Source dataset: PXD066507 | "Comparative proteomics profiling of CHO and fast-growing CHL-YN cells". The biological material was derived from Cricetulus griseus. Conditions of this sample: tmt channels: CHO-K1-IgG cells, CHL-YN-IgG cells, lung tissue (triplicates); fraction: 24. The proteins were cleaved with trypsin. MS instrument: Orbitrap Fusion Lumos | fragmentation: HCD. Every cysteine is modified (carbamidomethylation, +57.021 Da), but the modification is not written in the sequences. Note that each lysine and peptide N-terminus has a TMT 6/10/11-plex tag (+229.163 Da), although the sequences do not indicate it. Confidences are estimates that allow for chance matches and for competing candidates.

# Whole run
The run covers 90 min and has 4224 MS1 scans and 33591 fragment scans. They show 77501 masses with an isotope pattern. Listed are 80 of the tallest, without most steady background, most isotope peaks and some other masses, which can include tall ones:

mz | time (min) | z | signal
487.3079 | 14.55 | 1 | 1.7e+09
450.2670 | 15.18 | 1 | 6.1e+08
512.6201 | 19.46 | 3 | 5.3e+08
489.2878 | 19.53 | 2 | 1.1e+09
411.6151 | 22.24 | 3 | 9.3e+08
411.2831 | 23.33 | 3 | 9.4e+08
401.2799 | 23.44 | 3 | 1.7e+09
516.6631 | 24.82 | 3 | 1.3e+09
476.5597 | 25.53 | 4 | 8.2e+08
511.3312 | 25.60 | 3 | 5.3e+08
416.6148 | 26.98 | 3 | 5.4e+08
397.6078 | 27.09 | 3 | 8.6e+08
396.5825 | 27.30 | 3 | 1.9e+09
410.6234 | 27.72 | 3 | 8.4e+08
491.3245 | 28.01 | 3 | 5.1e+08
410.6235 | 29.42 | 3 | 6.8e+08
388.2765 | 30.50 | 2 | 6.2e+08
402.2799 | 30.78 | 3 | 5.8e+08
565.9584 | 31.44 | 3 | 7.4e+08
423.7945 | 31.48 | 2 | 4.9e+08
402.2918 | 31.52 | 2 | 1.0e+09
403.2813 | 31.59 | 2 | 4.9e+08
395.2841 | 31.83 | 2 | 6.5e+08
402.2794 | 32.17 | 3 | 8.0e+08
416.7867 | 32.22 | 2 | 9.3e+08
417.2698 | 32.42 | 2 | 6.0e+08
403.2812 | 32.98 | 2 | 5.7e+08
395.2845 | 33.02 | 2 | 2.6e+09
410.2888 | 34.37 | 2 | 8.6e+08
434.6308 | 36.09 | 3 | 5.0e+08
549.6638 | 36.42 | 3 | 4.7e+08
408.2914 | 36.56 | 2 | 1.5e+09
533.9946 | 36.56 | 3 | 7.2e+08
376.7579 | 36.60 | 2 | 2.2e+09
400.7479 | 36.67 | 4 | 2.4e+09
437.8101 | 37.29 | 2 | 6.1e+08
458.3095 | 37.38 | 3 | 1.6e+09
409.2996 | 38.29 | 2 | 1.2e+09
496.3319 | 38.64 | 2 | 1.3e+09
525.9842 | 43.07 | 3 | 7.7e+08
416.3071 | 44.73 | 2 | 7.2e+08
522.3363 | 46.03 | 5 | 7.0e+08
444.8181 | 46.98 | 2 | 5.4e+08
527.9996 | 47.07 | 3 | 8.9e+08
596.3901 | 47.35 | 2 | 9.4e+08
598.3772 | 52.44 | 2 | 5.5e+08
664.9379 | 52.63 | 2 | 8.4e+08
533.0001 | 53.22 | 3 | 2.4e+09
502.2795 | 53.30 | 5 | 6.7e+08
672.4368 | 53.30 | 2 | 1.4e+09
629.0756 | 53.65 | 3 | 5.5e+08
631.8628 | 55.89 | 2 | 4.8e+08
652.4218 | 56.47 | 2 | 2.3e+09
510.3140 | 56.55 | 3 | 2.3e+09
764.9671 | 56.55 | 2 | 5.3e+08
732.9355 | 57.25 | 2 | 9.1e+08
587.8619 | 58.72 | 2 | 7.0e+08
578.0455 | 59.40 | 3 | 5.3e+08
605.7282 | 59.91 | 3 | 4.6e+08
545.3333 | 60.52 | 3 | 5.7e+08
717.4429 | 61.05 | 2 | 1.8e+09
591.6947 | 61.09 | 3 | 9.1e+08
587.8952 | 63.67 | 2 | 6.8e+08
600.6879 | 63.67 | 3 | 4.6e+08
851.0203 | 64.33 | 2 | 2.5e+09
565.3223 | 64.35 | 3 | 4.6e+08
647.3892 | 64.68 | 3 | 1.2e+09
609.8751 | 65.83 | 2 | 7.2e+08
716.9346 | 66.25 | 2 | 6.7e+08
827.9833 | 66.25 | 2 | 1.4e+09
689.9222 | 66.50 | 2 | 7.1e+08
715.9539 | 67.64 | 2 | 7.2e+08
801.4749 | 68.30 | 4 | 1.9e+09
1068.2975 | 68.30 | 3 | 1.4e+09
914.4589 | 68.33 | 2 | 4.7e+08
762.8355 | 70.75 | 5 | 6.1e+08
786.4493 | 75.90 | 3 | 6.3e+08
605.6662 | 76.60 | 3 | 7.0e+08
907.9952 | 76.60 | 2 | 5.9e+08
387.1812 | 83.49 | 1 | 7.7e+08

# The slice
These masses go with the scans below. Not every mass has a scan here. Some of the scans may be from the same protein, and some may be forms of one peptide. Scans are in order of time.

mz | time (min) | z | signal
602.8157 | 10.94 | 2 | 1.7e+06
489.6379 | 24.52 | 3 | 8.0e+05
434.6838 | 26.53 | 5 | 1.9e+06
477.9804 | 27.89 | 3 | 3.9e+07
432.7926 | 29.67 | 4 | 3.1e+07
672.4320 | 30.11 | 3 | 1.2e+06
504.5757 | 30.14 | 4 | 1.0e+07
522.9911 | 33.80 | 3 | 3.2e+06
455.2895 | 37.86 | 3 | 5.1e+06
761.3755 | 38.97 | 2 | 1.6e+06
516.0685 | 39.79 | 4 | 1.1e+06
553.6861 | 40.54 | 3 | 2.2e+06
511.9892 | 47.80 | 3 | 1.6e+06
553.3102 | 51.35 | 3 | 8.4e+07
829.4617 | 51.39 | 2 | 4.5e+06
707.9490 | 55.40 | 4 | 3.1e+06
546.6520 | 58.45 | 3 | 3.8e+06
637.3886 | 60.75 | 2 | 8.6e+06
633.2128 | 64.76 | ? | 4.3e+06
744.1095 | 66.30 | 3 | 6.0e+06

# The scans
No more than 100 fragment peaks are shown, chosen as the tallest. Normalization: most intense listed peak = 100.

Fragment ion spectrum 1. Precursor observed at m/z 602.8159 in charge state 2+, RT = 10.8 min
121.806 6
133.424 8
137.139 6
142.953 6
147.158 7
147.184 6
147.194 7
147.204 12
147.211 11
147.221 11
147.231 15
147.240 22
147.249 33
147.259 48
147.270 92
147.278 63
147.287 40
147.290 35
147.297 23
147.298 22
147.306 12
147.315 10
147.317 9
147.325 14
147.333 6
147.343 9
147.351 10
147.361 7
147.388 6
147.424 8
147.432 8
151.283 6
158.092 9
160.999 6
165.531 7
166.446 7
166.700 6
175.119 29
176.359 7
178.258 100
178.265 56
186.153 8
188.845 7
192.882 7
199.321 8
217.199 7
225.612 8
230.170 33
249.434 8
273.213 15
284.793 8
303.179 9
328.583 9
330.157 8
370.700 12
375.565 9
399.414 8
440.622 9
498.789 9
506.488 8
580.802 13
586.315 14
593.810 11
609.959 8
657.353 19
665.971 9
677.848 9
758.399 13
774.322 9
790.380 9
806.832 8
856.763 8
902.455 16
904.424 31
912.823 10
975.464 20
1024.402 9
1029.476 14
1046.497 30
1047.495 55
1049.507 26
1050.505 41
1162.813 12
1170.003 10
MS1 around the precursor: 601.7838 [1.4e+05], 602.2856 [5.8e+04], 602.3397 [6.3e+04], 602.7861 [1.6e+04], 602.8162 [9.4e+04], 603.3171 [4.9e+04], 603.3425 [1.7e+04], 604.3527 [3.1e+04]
Candidate: AGGGGGATGSQR [90%]
Fragment assignments: y1-NH3 158.092, y1 175.119, cleaved tag 230.170, a1 273.213, y2 303.179, y7-NH3²⁺ 330.157, b6 586.315, p-H2O²⁺ 593.810, b7 657.353, b8 758.399, y9 790.380, b10 902.455, y11 904.424

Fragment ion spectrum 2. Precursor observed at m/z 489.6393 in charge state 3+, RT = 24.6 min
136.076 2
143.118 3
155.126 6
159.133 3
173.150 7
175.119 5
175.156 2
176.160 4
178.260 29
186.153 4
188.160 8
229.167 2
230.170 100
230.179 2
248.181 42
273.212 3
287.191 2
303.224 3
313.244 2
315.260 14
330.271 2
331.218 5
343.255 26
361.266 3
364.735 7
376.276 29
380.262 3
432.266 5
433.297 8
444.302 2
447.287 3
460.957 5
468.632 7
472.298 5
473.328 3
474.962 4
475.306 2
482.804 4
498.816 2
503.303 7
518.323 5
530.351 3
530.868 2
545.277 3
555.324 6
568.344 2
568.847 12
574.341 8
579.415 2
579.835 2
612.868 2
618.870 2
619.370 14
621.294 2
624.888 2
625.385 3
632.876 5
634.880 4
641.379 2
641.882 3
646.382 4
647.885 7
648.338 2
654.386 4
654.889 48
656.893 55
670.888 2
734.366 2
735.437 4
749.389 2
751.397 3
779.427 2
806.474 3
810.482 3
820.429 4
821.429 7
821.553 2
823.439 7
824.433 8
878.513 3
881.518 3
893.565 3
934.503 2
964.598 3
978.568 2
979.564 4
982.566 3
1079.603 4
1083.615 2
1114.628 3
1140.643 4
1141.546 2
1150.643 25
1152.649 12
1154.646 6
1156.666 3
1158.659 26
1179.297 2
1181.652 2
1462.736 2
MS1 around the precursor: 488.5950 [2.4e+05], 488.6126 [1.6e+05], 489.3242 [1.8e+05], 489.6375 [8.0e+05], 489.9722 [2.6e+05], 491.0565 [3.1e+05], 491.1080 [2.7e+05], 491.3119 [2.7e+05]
Candidate: TTAACKK [90%]
Fragment assignments: cleaved tag 230.170, a1 303.224, b1 331.218, y1 376.276, b2 432.266, y3²⁺ 447.287, a3 475.306, y4²⁺ 482.804, b3 503.303, y5²⁺ 518.323, y6²⁺ 568.847, b4 574.341, b5 734.366, y3 893.565, y4 964.598

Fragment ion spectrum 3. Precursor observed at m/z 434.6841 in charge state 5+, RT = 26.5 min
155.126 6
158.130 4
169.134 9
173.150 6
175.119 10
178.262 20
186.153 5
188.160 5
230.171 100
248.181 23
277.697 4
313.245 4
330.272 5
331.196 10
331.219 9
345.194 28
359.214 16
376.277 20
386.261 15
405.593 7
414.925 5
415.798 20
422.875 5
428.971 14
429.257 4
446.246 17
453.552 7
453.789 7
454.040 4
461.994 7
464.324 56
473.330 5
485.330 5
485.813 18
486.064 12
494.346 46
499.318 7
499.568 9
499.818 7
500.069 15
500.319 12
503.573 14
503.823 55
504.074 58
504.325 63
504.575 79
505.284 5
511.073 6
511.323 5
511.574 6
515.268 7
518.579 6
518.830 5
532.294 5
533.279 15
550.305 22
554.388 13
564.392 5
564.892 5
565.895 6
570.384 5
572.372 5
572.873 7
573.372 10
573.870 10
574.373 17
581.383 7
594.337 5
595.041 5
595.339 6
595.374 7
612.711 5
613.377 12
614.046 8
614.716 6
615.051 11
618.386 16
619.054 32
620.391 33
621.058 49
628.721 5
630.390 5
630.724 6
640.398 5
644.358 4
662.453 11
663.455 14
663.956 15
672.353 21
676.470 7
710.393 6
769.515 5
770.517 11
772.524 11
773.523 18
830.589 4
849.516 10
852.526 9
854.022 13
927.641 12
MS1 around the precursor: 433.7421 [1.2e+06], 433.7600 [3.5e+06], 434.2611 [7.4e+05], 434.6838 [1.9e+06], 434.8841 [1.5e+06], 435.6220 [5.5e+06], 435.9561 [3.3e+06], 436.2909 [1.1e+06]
Candidate: ESSRPVKPPKK [99%]
Fragment assignments: cleaved tag 230.171, a1 331.219, b4²⁺ 345.194, b1 359.214, y1 376.277, b7³⁺ 414.925, y3²⁺ 415.798, y5³⁺ 428.971, b2 446.246, y6³⁺ 461.994, y4²⁺ 464.324, y7³⁺ 494.346, a3 505.284, b3-H2O 515.268, b3 533.279, int. PVK 554.388, b7-NH3²⁺ 613.377, b4-NH3 672.353, y3 830.589, y4 927.641

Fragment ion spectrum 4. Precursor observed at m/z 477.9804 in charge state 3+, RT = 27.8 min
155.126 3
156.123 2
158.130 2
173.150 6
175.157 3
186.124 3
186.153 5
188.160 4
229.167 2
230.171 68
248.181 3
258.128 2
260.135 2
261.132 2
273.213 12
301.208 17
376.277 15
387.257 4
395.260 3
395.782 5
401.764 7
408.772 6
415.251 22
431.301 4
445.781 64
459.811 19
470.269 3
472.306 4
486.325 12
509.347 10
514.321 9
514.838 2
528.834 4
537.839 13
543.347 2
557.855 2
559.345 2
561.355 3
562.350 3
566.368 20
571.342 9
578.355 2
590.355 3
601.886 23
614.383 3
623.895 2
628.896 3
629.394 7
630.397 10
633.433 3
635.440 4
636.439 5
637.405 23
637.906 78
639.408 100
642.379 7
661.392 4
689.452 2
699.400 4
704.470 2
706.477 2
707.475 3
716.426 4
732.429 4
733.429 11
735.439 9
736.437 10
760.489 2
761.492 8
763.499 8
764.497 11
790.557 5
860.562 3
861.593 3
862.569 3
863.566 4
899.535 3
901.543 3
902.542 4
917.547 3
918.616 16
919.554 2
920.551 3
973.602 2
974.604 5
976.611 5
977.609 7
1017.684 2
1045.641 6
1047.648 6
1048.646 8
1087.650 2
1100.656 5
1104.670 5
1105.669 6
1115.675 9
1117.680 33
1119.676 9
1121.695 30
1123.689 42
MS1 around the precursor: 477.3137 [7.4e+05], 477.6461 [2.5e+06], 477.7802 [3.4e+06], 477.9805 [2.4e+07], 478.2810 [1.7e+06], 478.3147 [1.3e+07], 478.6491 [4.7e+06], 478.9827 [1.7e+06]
Candidate: ANVGAGKK [99%]
Fragment assignments: cleaved tag 230.171, a1 273.213, b1 301.208, y1 376.277, a2 387.257, y3²⁺ 395.782, b2 415.251, y4²⁺ 431.301, y5²⁺ 459.811, p-NH3³⁺ 472.306, a3 486.325, y6²⁺ 509.347, b3 514.321, b7²⁺ 528.834, a4 543.347, y7-NH3²⁺ 557.855, y7²⁺ 566.368, b4 571.342, a5 614.383, b5 642.379, b6 699.400, y3 790.557, y4 861.593, y5 918.616, y6 1017.684

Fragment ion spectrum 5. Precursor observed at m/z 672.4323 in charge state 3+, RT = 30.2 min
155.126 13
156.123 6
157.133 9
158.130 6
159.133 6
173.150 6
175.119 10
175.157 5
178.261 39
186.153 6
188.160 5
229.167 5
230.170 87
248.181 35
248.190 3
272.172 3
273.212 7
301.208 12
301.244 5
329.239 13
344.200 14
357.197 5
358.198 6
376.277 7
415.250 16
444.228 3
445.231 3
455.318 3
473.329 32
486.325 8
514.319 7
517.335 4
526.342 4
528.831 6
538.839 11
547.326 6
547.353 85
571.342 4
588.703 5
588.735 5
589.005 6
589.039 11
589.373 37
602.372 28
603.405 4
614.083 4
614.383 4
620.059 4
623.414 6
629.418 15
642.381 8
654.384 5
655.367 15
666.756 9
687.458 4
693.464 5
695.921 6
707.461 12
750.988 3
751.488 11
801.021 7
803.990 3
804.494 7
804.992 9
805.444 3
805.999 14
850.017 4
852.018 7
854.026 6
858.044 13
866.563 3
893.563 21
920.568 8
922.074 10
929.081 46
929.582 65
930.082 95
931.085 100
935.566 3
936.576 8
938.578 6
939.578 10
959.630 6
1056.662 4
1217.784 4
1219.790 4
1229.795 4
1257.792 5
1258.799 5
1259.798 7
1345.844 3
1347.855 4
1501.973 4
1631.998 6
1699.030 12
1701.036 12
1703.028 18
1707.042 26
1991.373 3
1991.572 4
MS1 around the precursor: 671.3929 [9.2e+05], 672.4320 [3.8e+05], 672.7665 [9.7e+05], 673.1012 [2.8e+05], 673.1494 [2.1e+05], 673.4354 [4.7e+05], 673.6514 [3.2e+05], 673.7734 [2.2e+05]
Compared with scan 4, this peptide measures about 583.36 Da heavier. The peaks in common include that scan's b1, b2, b3, b4, b5 and b7²⁺. Moved by the same mass, divided by the ion's charge: that scan's y1 to 959.630 (y4 here), y3²⁺ to 687.458 (y6²⁺ here), y5 to 1501.973 (y8 here), y5²⁺ to 751.488 (y8²⁺ here), y6²⁺ to 801.021 (y9²⁺ here).
Candidate: ANVGAGKKPKE [90%]
Fragment assignments: cleaved tag 230.170, a1 273.212, b1 301.208, b2 415.250, a3 486.325, b3 514.319, b7²⁺ 528.831, b4 571.342, y3 602.372, a5 614.383, b5 642.381, p-NH3³⁺ 666.756, y6²⁺ 687.458, b8²⁺ 707.461, y8²⁺ 751.488, y9²⁺ 801.021, y10²⁺ 858.044, y4 959.630, b7 1056.662, y8 1501.973

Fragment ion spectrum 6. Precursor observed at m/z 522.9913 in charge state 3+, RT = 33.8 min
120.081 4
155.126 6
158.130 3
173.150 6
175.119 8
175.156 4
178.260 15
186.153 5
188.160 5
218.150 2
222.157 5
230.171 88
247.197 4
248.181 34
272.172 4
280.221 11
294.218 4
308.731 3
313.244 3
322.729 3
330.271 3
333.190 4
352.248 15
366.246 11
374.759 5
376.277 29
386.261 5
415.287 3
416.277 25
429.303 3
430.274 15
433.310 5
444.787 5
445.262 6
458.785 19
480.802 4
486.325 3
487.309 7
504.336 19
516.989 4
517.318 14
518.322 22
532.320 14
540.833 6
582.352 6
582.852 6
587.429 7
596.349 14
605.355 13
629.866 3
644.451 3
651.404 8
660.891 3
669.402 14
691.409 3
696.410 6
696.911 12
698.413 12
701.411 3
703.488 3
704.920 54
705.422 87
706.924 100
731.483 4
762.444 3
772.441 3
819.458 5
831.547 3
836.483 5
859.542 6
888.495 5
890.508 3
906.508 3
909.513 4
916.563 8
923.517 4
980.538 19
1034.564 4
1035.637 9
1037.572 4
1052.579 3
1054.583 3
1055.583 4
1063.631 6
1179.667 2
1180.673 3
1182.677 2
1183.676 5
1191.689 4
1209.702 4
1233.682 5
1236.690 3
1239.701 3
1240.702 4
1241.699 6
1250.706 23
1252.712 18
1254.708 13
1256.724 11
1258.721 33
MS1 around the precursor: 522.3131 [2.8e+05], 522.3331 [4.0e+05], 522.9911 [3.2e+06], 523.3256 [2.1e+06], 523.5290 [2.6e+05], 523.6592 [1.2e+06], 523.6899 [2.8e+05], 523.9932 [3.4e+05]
Candidate: KGSQGFQK [99%]
Fragment assignments: imm(F) 120.081, cleaved tag 230.171, b1²⁺ 294.218, b2²⁺ 322.729, b3²⁺ 366.246, y1 376.277, b4²⁺ 430.274, b5²⁺ 458.785, y2-H2O 486.325, y2-NH3 487.309, y2 504.336, p-H2O³⁺ 516.989, p-NH3³⁺ 517.318, b6²⁺ 532.320, b1 587.429, b7²⁺ 596.349, b2 644.451, y3 651.404, a3 703.488, b3 731.483, y5-NH3 819.458, a4 831.547, y5 836.483, b4 859.542, b5 916.563, y6 923.517, y7 980.538, a6 1035.637, b6 1063.631, b7 1191.689

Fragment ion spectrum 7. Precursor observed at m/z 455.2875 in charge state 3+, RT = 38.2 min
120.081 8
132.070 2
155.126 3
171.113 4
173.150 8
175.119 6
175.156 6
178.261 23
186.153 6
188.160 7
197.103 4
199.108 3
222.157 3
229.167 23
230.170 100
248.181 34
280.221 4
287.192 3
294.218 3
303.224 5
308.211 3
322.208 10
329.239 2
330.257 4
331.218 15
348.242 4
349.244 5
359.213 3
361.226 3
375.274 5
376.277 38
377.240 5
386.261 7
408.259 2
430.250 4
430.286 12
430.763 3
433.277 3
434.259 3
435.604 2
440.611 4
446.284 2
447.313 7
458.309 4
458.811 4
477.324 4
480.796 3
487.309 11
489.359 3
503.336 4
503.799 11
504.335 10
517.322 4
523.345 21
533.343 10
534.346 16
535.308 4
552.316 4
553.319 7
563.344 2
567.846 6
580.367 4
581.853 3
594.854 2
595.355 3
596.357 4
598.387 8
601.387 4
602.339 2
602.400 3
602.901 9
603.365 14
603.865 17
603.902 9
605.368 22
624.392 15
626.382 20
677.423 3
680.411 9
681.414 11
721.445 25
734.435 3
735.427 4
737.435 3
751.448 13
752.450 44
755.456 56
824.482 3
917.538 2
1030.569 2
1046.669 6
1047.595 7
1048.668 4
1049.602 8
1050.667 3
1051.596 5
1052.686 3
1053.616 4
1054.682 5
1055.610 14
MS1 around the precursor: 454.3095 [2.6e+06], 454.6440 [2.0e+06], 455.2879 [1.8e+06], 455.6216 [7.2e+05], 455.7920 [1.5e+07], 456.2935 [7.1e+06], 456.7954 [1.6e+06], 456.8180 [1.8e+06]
Candidate: TVGRPTFK [99%]
Fragment assignments: imm(F) 120.081, cleaved tag 230.170, a1 303.224, b4²⁺ 322.208, b1 331.218, y4²⁺ 361.226, y1 376.277, b2 430.286, y5-NH3²⁺ 430.763, b3 487.309, y7²⁺ 517.322, y2 523.345, y3 624.392, b4-NH3 626.382, y4 721.445, b6-NH3 824.482, y6-NH3 917.538

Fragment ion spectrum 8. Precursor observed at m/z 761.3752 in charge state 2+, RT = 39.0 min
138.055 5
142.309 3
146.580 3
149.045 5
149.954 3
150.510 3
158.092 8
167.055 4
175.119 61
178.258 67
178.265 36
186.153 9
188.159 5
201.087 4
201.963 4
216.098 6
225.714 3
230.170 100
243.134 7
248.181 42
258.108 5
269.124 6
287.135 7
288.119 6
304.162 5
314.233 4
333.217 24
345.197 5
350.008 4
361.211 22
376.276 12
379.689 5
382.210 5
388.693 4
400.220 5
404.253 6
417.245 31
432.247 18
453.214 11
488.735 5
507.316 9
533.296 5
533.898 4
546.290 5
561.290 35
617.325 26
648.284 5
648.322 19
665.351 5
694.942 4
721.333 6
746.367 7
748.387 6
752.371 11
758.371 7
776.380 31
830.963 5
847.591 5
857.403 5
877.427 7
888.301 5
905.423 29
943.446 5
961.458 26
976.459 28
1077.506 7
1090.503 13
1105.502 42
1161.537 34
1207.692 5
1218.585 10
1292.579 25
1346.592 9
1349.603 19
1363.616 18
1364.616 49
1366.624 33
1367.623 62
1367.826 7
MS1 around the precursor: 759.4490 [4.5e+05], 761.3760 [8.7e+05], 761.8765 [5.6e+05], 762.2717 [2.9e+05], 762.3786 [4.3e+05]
Candidate: MAESQEAELER [99%]
Fragment assignments: y1-NH3 158.092, y1 175.119, int. AE 201.087, int. SQ 216.098, cleaved tag 230.170, int. EL 243.134, int. QE 258.108, y2-NH3 287.135, int. AES 288.119, y2 304.162, a1 333.217, b1 361.211, y3-NH3 400.220, a2 404.253, y3 417.245, b2 432.247, a3 533.296, y4 546.290, b3 561.290, y5 617.325, b4 648.322, y6 746.367, a5 748.387, p-H2O²⁺ 752.371, b5-H2O 758.371, b5 776.380, y7-NH3 857.403, a6 877.427, b6 905.423, y8-H2O 943.446, y8 961.458, b7 976.459, a8 1077.506, y9 1090.503, b8 1105.502, y10 1161.537, b9 1218.585

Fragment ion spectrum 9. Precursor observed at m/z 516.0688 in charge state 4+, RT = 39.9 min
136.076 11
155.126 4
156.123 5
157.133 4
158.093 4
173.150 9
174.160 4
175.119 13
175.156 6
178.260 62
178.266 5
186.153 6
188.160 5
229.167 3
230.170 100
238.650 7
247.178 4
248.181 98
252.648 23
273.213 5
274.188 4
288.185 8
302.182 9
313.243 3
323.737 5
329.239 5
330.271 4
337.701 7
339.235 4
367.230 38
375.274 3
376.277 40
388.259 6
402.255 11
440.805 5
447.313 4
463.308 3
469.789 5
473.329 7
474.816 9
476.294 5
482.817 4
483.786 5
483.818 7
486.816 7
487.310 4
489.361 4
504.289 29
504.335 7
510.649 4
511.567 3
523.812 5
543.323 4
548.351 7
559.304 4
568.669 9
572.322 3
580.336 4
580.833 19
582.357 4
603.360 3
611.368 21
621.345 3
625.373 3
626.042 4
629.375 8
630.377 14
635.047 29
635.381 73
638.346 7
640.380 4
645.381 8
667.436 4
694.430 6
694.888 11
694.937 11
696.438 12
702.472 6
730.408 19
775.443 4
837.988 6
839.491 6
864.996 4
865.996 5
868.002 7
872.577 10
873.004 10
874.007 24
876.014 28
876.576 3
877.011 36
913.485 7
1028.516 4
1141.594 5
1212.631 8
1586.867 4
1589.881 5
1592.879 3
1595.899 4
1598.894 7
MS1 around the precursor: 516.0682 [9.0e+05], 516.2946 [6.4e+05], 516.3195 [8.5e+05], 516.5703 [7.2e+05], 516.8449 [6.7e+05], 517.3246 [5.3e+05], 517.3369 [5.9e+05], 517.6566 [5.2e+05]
Candidate: SKEYFSKQK [90%]
Fragment assignments: imm(Y) 136.076, cleaved tag 230.170, y1 376.277, b3²⁺ 402.255, y4²⁺ 474.816, b4²⁺ 483.786, y2-NH3 487.310, y2 504.335, p-H2O⁴⁺ 511.567, y5²⁺ 548.351, y8³⁺ 582.357

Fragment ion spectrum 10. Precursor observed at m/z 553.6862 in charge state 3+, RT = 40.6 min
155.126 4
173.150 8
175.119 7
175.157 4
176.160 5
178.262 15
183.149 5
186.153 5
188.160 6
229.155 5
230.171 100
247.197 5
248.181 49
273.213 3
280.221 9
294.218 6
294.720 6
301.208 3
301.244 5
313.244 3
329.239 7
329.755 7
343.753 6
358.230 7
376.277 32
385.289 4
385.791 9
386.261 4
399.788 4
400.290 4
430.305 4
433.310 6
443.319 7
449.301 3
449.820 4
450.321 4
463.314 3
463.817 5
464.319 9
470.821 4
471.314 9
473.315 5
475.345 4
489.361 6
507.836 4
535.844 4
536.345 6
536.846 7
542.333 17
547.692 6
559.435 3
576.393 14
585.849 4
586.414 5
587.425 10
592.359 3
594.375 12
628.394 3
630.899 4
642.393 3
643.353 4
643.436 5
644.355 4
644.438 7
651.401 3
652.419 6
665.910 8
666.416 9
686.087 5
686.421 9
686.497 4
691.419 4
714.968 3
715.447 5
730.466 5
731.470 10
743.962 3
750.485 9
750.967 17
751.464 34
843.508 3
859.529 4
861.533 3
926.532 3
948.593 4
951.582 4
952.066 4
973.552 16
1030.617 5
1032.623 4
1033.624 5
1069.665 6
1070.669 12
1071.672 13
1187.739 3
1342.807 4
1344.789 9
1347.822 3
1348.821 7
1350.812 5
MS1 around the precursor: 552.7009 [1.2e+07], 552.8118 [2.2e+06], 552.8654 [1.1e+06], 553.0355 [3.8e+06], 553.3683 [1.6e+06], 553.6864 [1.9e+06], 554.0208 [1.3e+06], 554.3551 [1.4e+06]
Candidate: VKPNADSLK [99%]
Fragment assignments: cleaved tag 230.171, a1 301.244, b1 329.239, b2²⁺ 343.753, y1 376.277, b4²⁺ 449.301, y2 489.361, b6²⁺ 542.333, y3 576.393, b7²⁺ 585.849, b8²⁺ 642.393, y8²⁺ 665.910, y8²⁺ iso1 666.416, b2 686.497, y4 691.419, y7 973.552

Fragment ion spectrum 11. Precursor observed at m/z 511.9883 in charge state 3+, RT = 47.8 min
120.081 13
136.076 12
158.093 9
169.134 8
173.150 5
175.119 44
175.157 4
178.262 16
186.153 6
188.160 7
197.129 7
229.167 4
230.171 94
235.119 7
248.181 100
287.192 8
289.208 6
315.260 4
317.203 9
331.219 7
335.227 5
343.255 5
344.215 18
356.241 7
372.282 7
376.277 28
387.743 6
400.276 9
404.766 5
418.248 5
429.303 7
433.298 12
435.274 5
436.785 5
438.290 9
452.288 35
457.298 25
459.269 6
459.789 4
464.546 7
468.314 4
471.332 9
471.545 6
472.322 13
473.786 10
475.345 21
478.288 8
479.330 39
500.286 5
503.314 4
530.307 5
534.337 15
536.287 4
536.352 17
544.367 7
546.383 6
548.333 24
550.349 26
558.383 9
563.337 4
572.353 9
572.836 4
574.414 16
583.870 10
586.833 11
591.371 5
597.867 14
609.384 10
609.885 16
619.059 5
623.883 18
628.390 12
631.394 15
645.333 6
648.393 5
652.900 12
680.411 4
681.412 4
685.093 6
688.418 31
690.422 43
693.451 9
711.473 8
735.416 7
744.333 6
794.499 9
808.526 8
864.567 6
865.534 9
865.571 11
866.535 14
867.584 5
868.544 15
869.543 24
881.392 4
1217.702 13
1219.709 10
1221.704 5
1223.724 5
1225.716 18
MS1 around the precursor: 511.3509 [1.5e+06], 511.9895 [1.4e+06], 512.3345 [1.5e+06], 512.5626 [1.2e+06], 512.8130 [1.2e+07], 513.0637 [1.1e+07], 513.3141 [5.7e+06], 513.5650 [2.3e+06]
Candidate: STQKPVFLR [99%]
Fragment assignments: imm(F) 120.081, y1-NH3 158.093, y1 175.119, cleaved tag 230.171, a1 289.208, b1 317.203, b2 418.248, y3 435.274, b4²⁺ 452.288, y4 534.337, b6²⁺ 550.349, y8²⁺ 609.384, b7²⁺ 623.883, y5 631.394

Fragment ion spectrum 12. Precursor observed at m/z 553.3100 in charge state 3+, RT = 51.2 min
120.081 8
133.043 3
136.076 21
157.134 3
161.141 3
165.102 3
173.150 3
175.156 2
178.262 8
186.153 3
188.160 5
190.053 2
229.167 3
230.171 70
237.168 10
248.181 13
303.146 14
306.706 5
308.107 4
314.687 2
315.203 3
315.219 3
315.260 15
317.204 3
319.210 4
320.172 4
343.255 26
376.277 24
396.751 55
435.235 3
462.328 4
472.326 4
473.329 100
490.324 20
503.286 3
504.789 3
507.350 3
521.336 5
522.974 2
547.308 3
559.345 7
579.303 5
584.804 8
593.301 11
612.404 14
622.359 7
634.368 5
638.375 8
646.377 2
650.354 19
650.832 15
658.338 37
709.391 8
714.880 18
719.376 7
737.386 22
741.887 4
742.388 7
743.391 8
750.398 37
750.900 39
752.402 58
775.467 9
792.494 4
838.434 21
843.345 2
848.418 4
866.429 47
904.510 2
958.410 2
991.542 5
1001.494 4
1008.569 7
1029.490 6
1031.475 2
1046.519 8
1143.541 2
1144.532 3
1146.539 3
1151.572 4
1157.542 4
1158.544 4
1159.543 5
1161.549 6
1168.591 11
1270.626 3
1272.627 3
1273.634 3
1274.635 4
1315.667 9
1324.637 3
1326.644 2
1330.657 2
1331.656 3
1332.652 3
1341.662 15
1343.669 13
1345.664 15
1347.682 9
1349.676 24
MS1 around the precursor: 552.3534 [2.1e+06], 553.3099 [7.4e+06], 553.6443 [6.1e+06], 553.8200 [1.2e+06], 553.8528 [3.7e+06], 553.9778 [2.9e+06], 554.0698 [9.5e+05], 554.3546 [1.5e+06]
Candidate: LFYTCDRPK [95%]
Fragment assignments: imm(F) 120.081, imm(C(cam)) 133.043, imm(Y) 136.076, cleaved tag 230.171, y2²⁺ 237.168, y3-NH3²⁺ 306.706, y3²⁺ 315.219, a1 315.260, b1 343.255, y1 376.277, a2 462.328, y2 473.329, b2 490.324, p-H2O³⁺ 547.308, y7²⁺ 584.804, b7²⁺ 593.301, y3-NH3 612.404, y8²⁺ 658.338, a6 1001.494, b6 1029.490, y7-NH3 1151.572, y7 1168.591, y8 1315.667

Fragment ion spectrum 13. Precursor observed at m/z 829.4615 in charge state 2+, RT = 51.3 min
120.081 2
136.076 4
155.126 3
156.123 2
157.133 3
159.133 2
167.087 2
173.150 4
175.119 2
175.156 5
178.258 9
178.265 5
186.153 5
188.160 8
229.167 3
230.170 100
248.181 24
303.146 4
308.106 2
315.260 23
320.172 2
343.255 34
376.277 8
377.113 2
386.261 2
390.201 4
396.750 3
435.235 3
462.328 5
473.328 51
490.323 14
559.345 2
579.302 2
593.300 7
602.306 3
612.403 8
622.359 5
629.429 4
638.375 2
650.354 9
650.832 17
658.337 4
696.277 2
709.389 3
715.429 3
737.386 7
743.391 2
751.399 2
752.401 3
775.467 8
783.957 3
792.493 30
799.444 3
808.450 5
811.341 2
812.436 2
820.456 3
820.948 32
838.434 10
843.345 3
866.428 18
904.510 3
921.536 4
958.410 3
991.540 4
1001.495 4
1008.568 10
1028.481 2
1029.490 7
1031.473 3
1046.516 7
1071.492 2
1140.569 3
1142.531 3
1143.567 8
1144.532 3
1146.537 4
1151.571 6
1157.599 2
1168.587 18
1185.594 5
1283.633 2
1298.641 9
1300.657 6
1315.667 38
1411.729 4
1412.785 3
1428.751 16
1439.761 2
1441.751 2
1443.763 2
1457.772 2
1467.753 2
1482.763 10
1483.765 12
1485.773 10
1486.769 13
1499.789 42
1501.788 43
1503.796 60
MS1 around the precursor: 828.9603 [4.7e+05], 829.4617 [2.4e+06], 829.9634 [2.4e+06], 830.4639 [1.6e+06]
The same neutral mass as scan 12, at another charge and at about the same time. Recurring here: that scan's b1, b2, b6, b7²⁺, y1, y2, y8 and y8²⁺.
Candidate: LFYTCDRPK [95%]
Fragment assignments: imm(F) 120.081, imm(Y) 136.076, cleaved tag 230.170, a1 315.260, b1 343.255, y1 376.277, int. TCD 377.113, a2 462.328, y2 473.328, b2 490.323, b7²⁺ 593.300, y3-NH3 612.403, y3 629.429, y8²⁺ 658.337, p-H2O²⁺ 820.456, p-NH3²⁺ 820.948, a6 1001.495, b6 1029.490, y7-NH3 1151.571, a7 1157.599, b7 1185.594, y8-NH3 1298.641, y8 1315.667

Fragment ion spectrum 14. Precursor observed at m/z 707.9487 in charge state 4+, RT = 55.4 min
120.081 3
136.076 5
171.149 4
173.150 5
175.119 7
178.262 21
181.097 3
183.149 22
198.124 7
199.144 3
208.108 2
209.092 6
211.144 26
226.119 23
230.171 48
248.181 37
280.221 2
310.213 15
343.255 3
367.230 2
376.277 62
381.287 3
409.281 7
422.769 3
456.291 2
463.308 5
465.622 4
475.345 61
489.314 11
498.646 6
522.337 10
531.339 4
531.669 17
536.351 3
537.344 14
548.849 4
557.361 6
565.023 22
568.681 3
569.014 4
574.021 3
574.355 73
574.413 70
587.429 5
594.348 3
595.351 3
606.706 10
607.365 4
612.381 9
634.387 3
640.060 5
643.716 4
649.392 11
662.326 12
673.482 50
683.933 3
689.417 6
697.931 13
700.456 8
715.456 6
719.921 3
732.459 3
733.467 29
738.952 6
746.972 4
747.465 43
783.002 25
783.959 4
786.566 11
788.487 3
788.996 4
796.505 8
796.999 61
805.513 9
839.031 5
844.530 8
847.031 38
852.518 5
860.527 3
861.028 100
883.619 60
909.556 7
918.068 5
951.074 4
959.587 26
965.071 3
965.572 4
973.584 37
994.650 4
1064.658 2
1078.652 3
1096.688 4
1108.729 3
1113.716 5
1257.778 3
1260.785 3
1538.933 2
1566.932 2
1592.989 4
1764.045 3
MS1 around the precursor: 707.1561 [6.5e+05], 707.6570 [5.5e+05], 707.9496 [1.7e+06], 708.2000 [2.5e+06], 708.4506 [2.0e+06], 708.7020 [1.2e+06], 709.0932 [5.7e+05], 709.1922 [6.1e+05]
Candidate: KQELRPPSVVQPQPLVVVK [99%]
Fragment assignments: int. VV-CO 171.149, int. PL-CO 183.149, int. QP-CO 198.124, int. VV 199.144, int. PL 211.144, int. QP 226.119, cleaved tag 230.171, int. PLV 310.213, y1 376.277, int. PLVV 409.281, b3²⁺ 422.769, b8³⁺ 465.622, y2 475.345, b9³⁺ 498.646, b10³⁺ 531.669, b5-NH3²⁺ 548.849, b5²⁺ 557.361, b11³⁺ 574.355, y3 574.413, b1 587.429, b12³⁺ 606.706, b13³⁺ 649.392, y4 673.482, b8-NH3²⁺ 689.417, b8²⁺ 697.931, b9-NH3²⁺ 738.952, b9²⁺ 747.465, y5 786.566, b10-NH3²⁺ 788.487, b10²⁺ 796.999, b3 844.530, b11-NH3²⁺ 852.518, b11²⁺ 861.028, y6 883.619, b12²⁺ 909.556, b13-NH3²⁺ 965.071, b13-NH3²⁺ iso1 965.572, b13²⁺ 973.584, y7-NH3 994.650, b15²⁺ 1078.652, b5-NH3 1096.688, y8 1108.729, b5 1113.716, b10 1592.989

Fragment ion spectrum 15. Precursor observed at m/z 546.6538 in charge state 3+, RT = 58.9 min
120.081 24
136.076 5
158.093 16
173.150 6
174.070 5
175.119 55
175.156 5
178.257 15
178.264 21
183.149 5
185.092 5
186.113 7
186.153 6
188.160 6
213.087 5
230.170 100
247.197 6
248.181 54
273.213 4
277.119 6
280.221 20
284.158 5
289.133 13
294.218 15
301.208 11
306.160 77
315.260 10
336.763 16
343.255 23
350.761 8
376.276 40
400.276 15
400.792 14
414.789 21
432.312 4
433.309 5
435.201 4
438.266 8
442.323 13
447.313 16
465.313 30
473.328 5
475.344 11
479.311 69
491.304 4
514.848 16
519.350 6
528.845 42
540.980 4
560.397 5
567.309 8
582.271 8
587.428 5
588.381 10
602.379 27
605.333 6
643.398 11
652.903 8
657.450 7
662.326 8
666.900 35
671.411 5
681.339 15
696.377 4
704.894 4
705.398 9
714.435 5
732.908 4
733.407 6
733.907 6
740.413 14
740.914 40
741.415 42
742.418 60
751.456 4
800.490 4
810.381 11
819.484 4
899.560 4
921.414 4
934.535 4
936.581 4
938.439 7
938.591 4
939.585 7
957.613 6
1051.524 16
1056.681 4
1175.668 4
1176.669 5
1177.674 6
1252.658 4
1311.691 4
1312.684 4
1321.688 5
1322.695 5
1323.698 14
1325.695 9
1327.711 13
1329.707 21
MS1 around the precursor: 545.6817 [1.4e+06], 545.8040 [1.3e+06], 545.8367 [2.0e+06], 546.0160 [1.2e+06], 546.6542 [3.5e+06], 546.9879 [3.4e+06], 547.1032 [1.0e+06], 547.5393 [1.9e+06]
Candidate: KLQEVFEMR [99%]
Fragment assignments: imm(F) 120.081, y1-NH3 158.093, y1 175.119, cleaved tag 230.170, y2-NH3 289.133, b1²⁺ 294.218, y2 306.160, b2²⁺ 350.761, b3²⁺ 414.789, y3 435.201, b4²⁺ 479.311, b5²⁺ 528.845, p-NH3³⁺ 540.980, y4 582.271, b1 587.428, b6²⁺ 602.379, b7²⁺ 666.900, y5 681.339, y6 810.381, y7-NH3 921.414, y7 938.439, b4 957.613, y8 1051.524, b5 1056.681

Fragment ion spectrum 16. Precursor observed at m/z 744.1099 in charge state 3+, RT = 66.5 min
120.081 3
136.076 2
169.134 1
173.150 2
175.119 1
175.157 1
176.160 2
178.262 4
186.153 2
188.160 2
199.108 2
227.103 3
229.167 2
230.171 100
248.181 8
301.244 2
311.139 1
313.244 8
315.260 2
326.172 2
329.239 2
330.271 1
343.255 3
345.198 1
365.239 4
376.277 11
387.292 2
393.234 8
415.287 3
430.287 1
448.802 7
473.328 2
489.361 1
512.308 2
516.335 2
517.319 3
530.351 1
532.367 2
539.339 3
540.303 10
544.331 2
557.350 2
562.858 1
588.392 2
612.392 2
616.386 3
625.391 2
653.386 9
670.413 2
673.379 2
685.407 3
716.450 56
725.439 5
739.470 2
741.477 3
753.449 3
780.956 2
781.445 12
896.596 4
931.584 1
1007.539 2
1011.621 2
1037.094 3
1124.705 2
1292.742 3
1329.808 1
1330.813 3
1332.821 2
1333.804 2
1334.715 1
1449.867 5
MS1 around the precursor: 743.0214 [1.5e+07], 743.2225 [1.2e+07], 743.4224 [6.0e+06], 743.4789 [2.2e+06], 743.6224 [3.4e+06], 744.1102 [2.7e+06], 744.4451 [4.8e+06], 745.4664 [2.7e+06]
Candidate: YFLQPEVLDKYK [99%]
Fragment assignments: imm(F) 120.081, imm(Y) 136.076, cleaved tag 230.171, int. PEV 326.172, a1 365.239, y1 376.277, b1 393.234, y3²⁺ 448.802, a2 512.308, y2 539.339, b2 540.303, y5²⁺ 562.858, y6²⁺ 612.392, a3 625.391, b3 653.386, y8²⁺ 725.439, a4 753.449, y9-NH3²⁺ 780.956, b4 781.445, y3 896.596, b6 1007.539, y4 1011.621, y5 1124.705, b9 1334.715, y8 1449.867

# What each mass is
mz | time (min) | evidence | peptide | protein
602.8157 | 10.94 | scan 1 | AGGGGGATGSQR | Cenpv
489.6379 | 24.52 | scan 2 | TTAACKK | Igf2r
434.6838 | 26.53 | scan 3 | ESSRPVKPPKK | Bromodomain containing 4 (A0A8C2QNF9)
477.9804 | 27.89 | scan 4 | ANVGAGKK | 40S ribosomal protein S24 (A0A061IJN5)
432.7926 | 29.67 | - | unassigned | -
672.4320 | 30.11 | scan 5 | ANVGAGKKPKE | 40S ribosomal protein S24 (A0A061IJN5)
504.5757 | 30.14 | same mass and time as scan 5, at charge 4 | ANVGAGKKPKE | 40S ribosomal protein S24 (A0A061IJN5)
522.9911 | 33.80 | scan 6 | KGSQGFQK | Igf2r
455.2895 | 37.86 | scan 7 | TVGRPTFK | Igf2r
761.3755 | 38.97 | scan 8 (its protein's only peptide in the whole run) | MAESQEAELER | Akap9 (rests on one peptide)
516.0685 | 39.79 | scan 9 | SKEYFSKQK | PRDX1
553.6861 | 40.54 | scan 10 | VKPNADSLK | Tmcc3
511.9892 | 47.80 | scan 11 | STQKPVFLR | Igf2r
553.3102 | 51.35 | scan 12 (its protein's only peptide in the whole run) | LFYTCDRPK | Zgrf1 (rests on one peptide)
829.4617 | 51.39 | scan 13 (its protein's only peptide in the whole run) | LFYTCDRPK | Zgrf1 (rests on one peptide)
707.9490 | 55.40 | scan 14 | KQELRPPSVVQPQPLVVVK | Bromodomain containing 4 (A0A8C2QNF9)
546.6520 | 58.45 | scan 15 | KLQEVFEMR | Bromodomain containing 4 (A0A8C2QNF9)
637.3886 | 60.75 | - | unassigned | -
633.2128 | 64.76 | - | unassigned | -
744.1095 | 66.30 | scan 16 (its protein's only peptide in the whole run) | YFLQPEVLDKYK | Nceh1 (rests on one peptide)

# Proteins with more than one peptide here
- Scans 2, 6, 7 and 11: 4 peptides of Cation-independent mannose-6-phosphate receptor (Igf2r, A0A8C2MX50). These scans cover residues 157-163, 1286-1293, 1336-1344 and 2100-2107 of its 2491 residues.
- Scans 3, 14 and 15: 3 peptides of Bromodomain containing 4 (A0A8C2QNF9). These scans cover residues 324-334, 446-454 and 1103-1121 of its 1372 residues.
- Scans 4 and 5: 2 peptides of 40S ribosomal protein S24 (H671_1g3734, A0A061IJN5). These scans cover residues 241-251 of its 251 residues.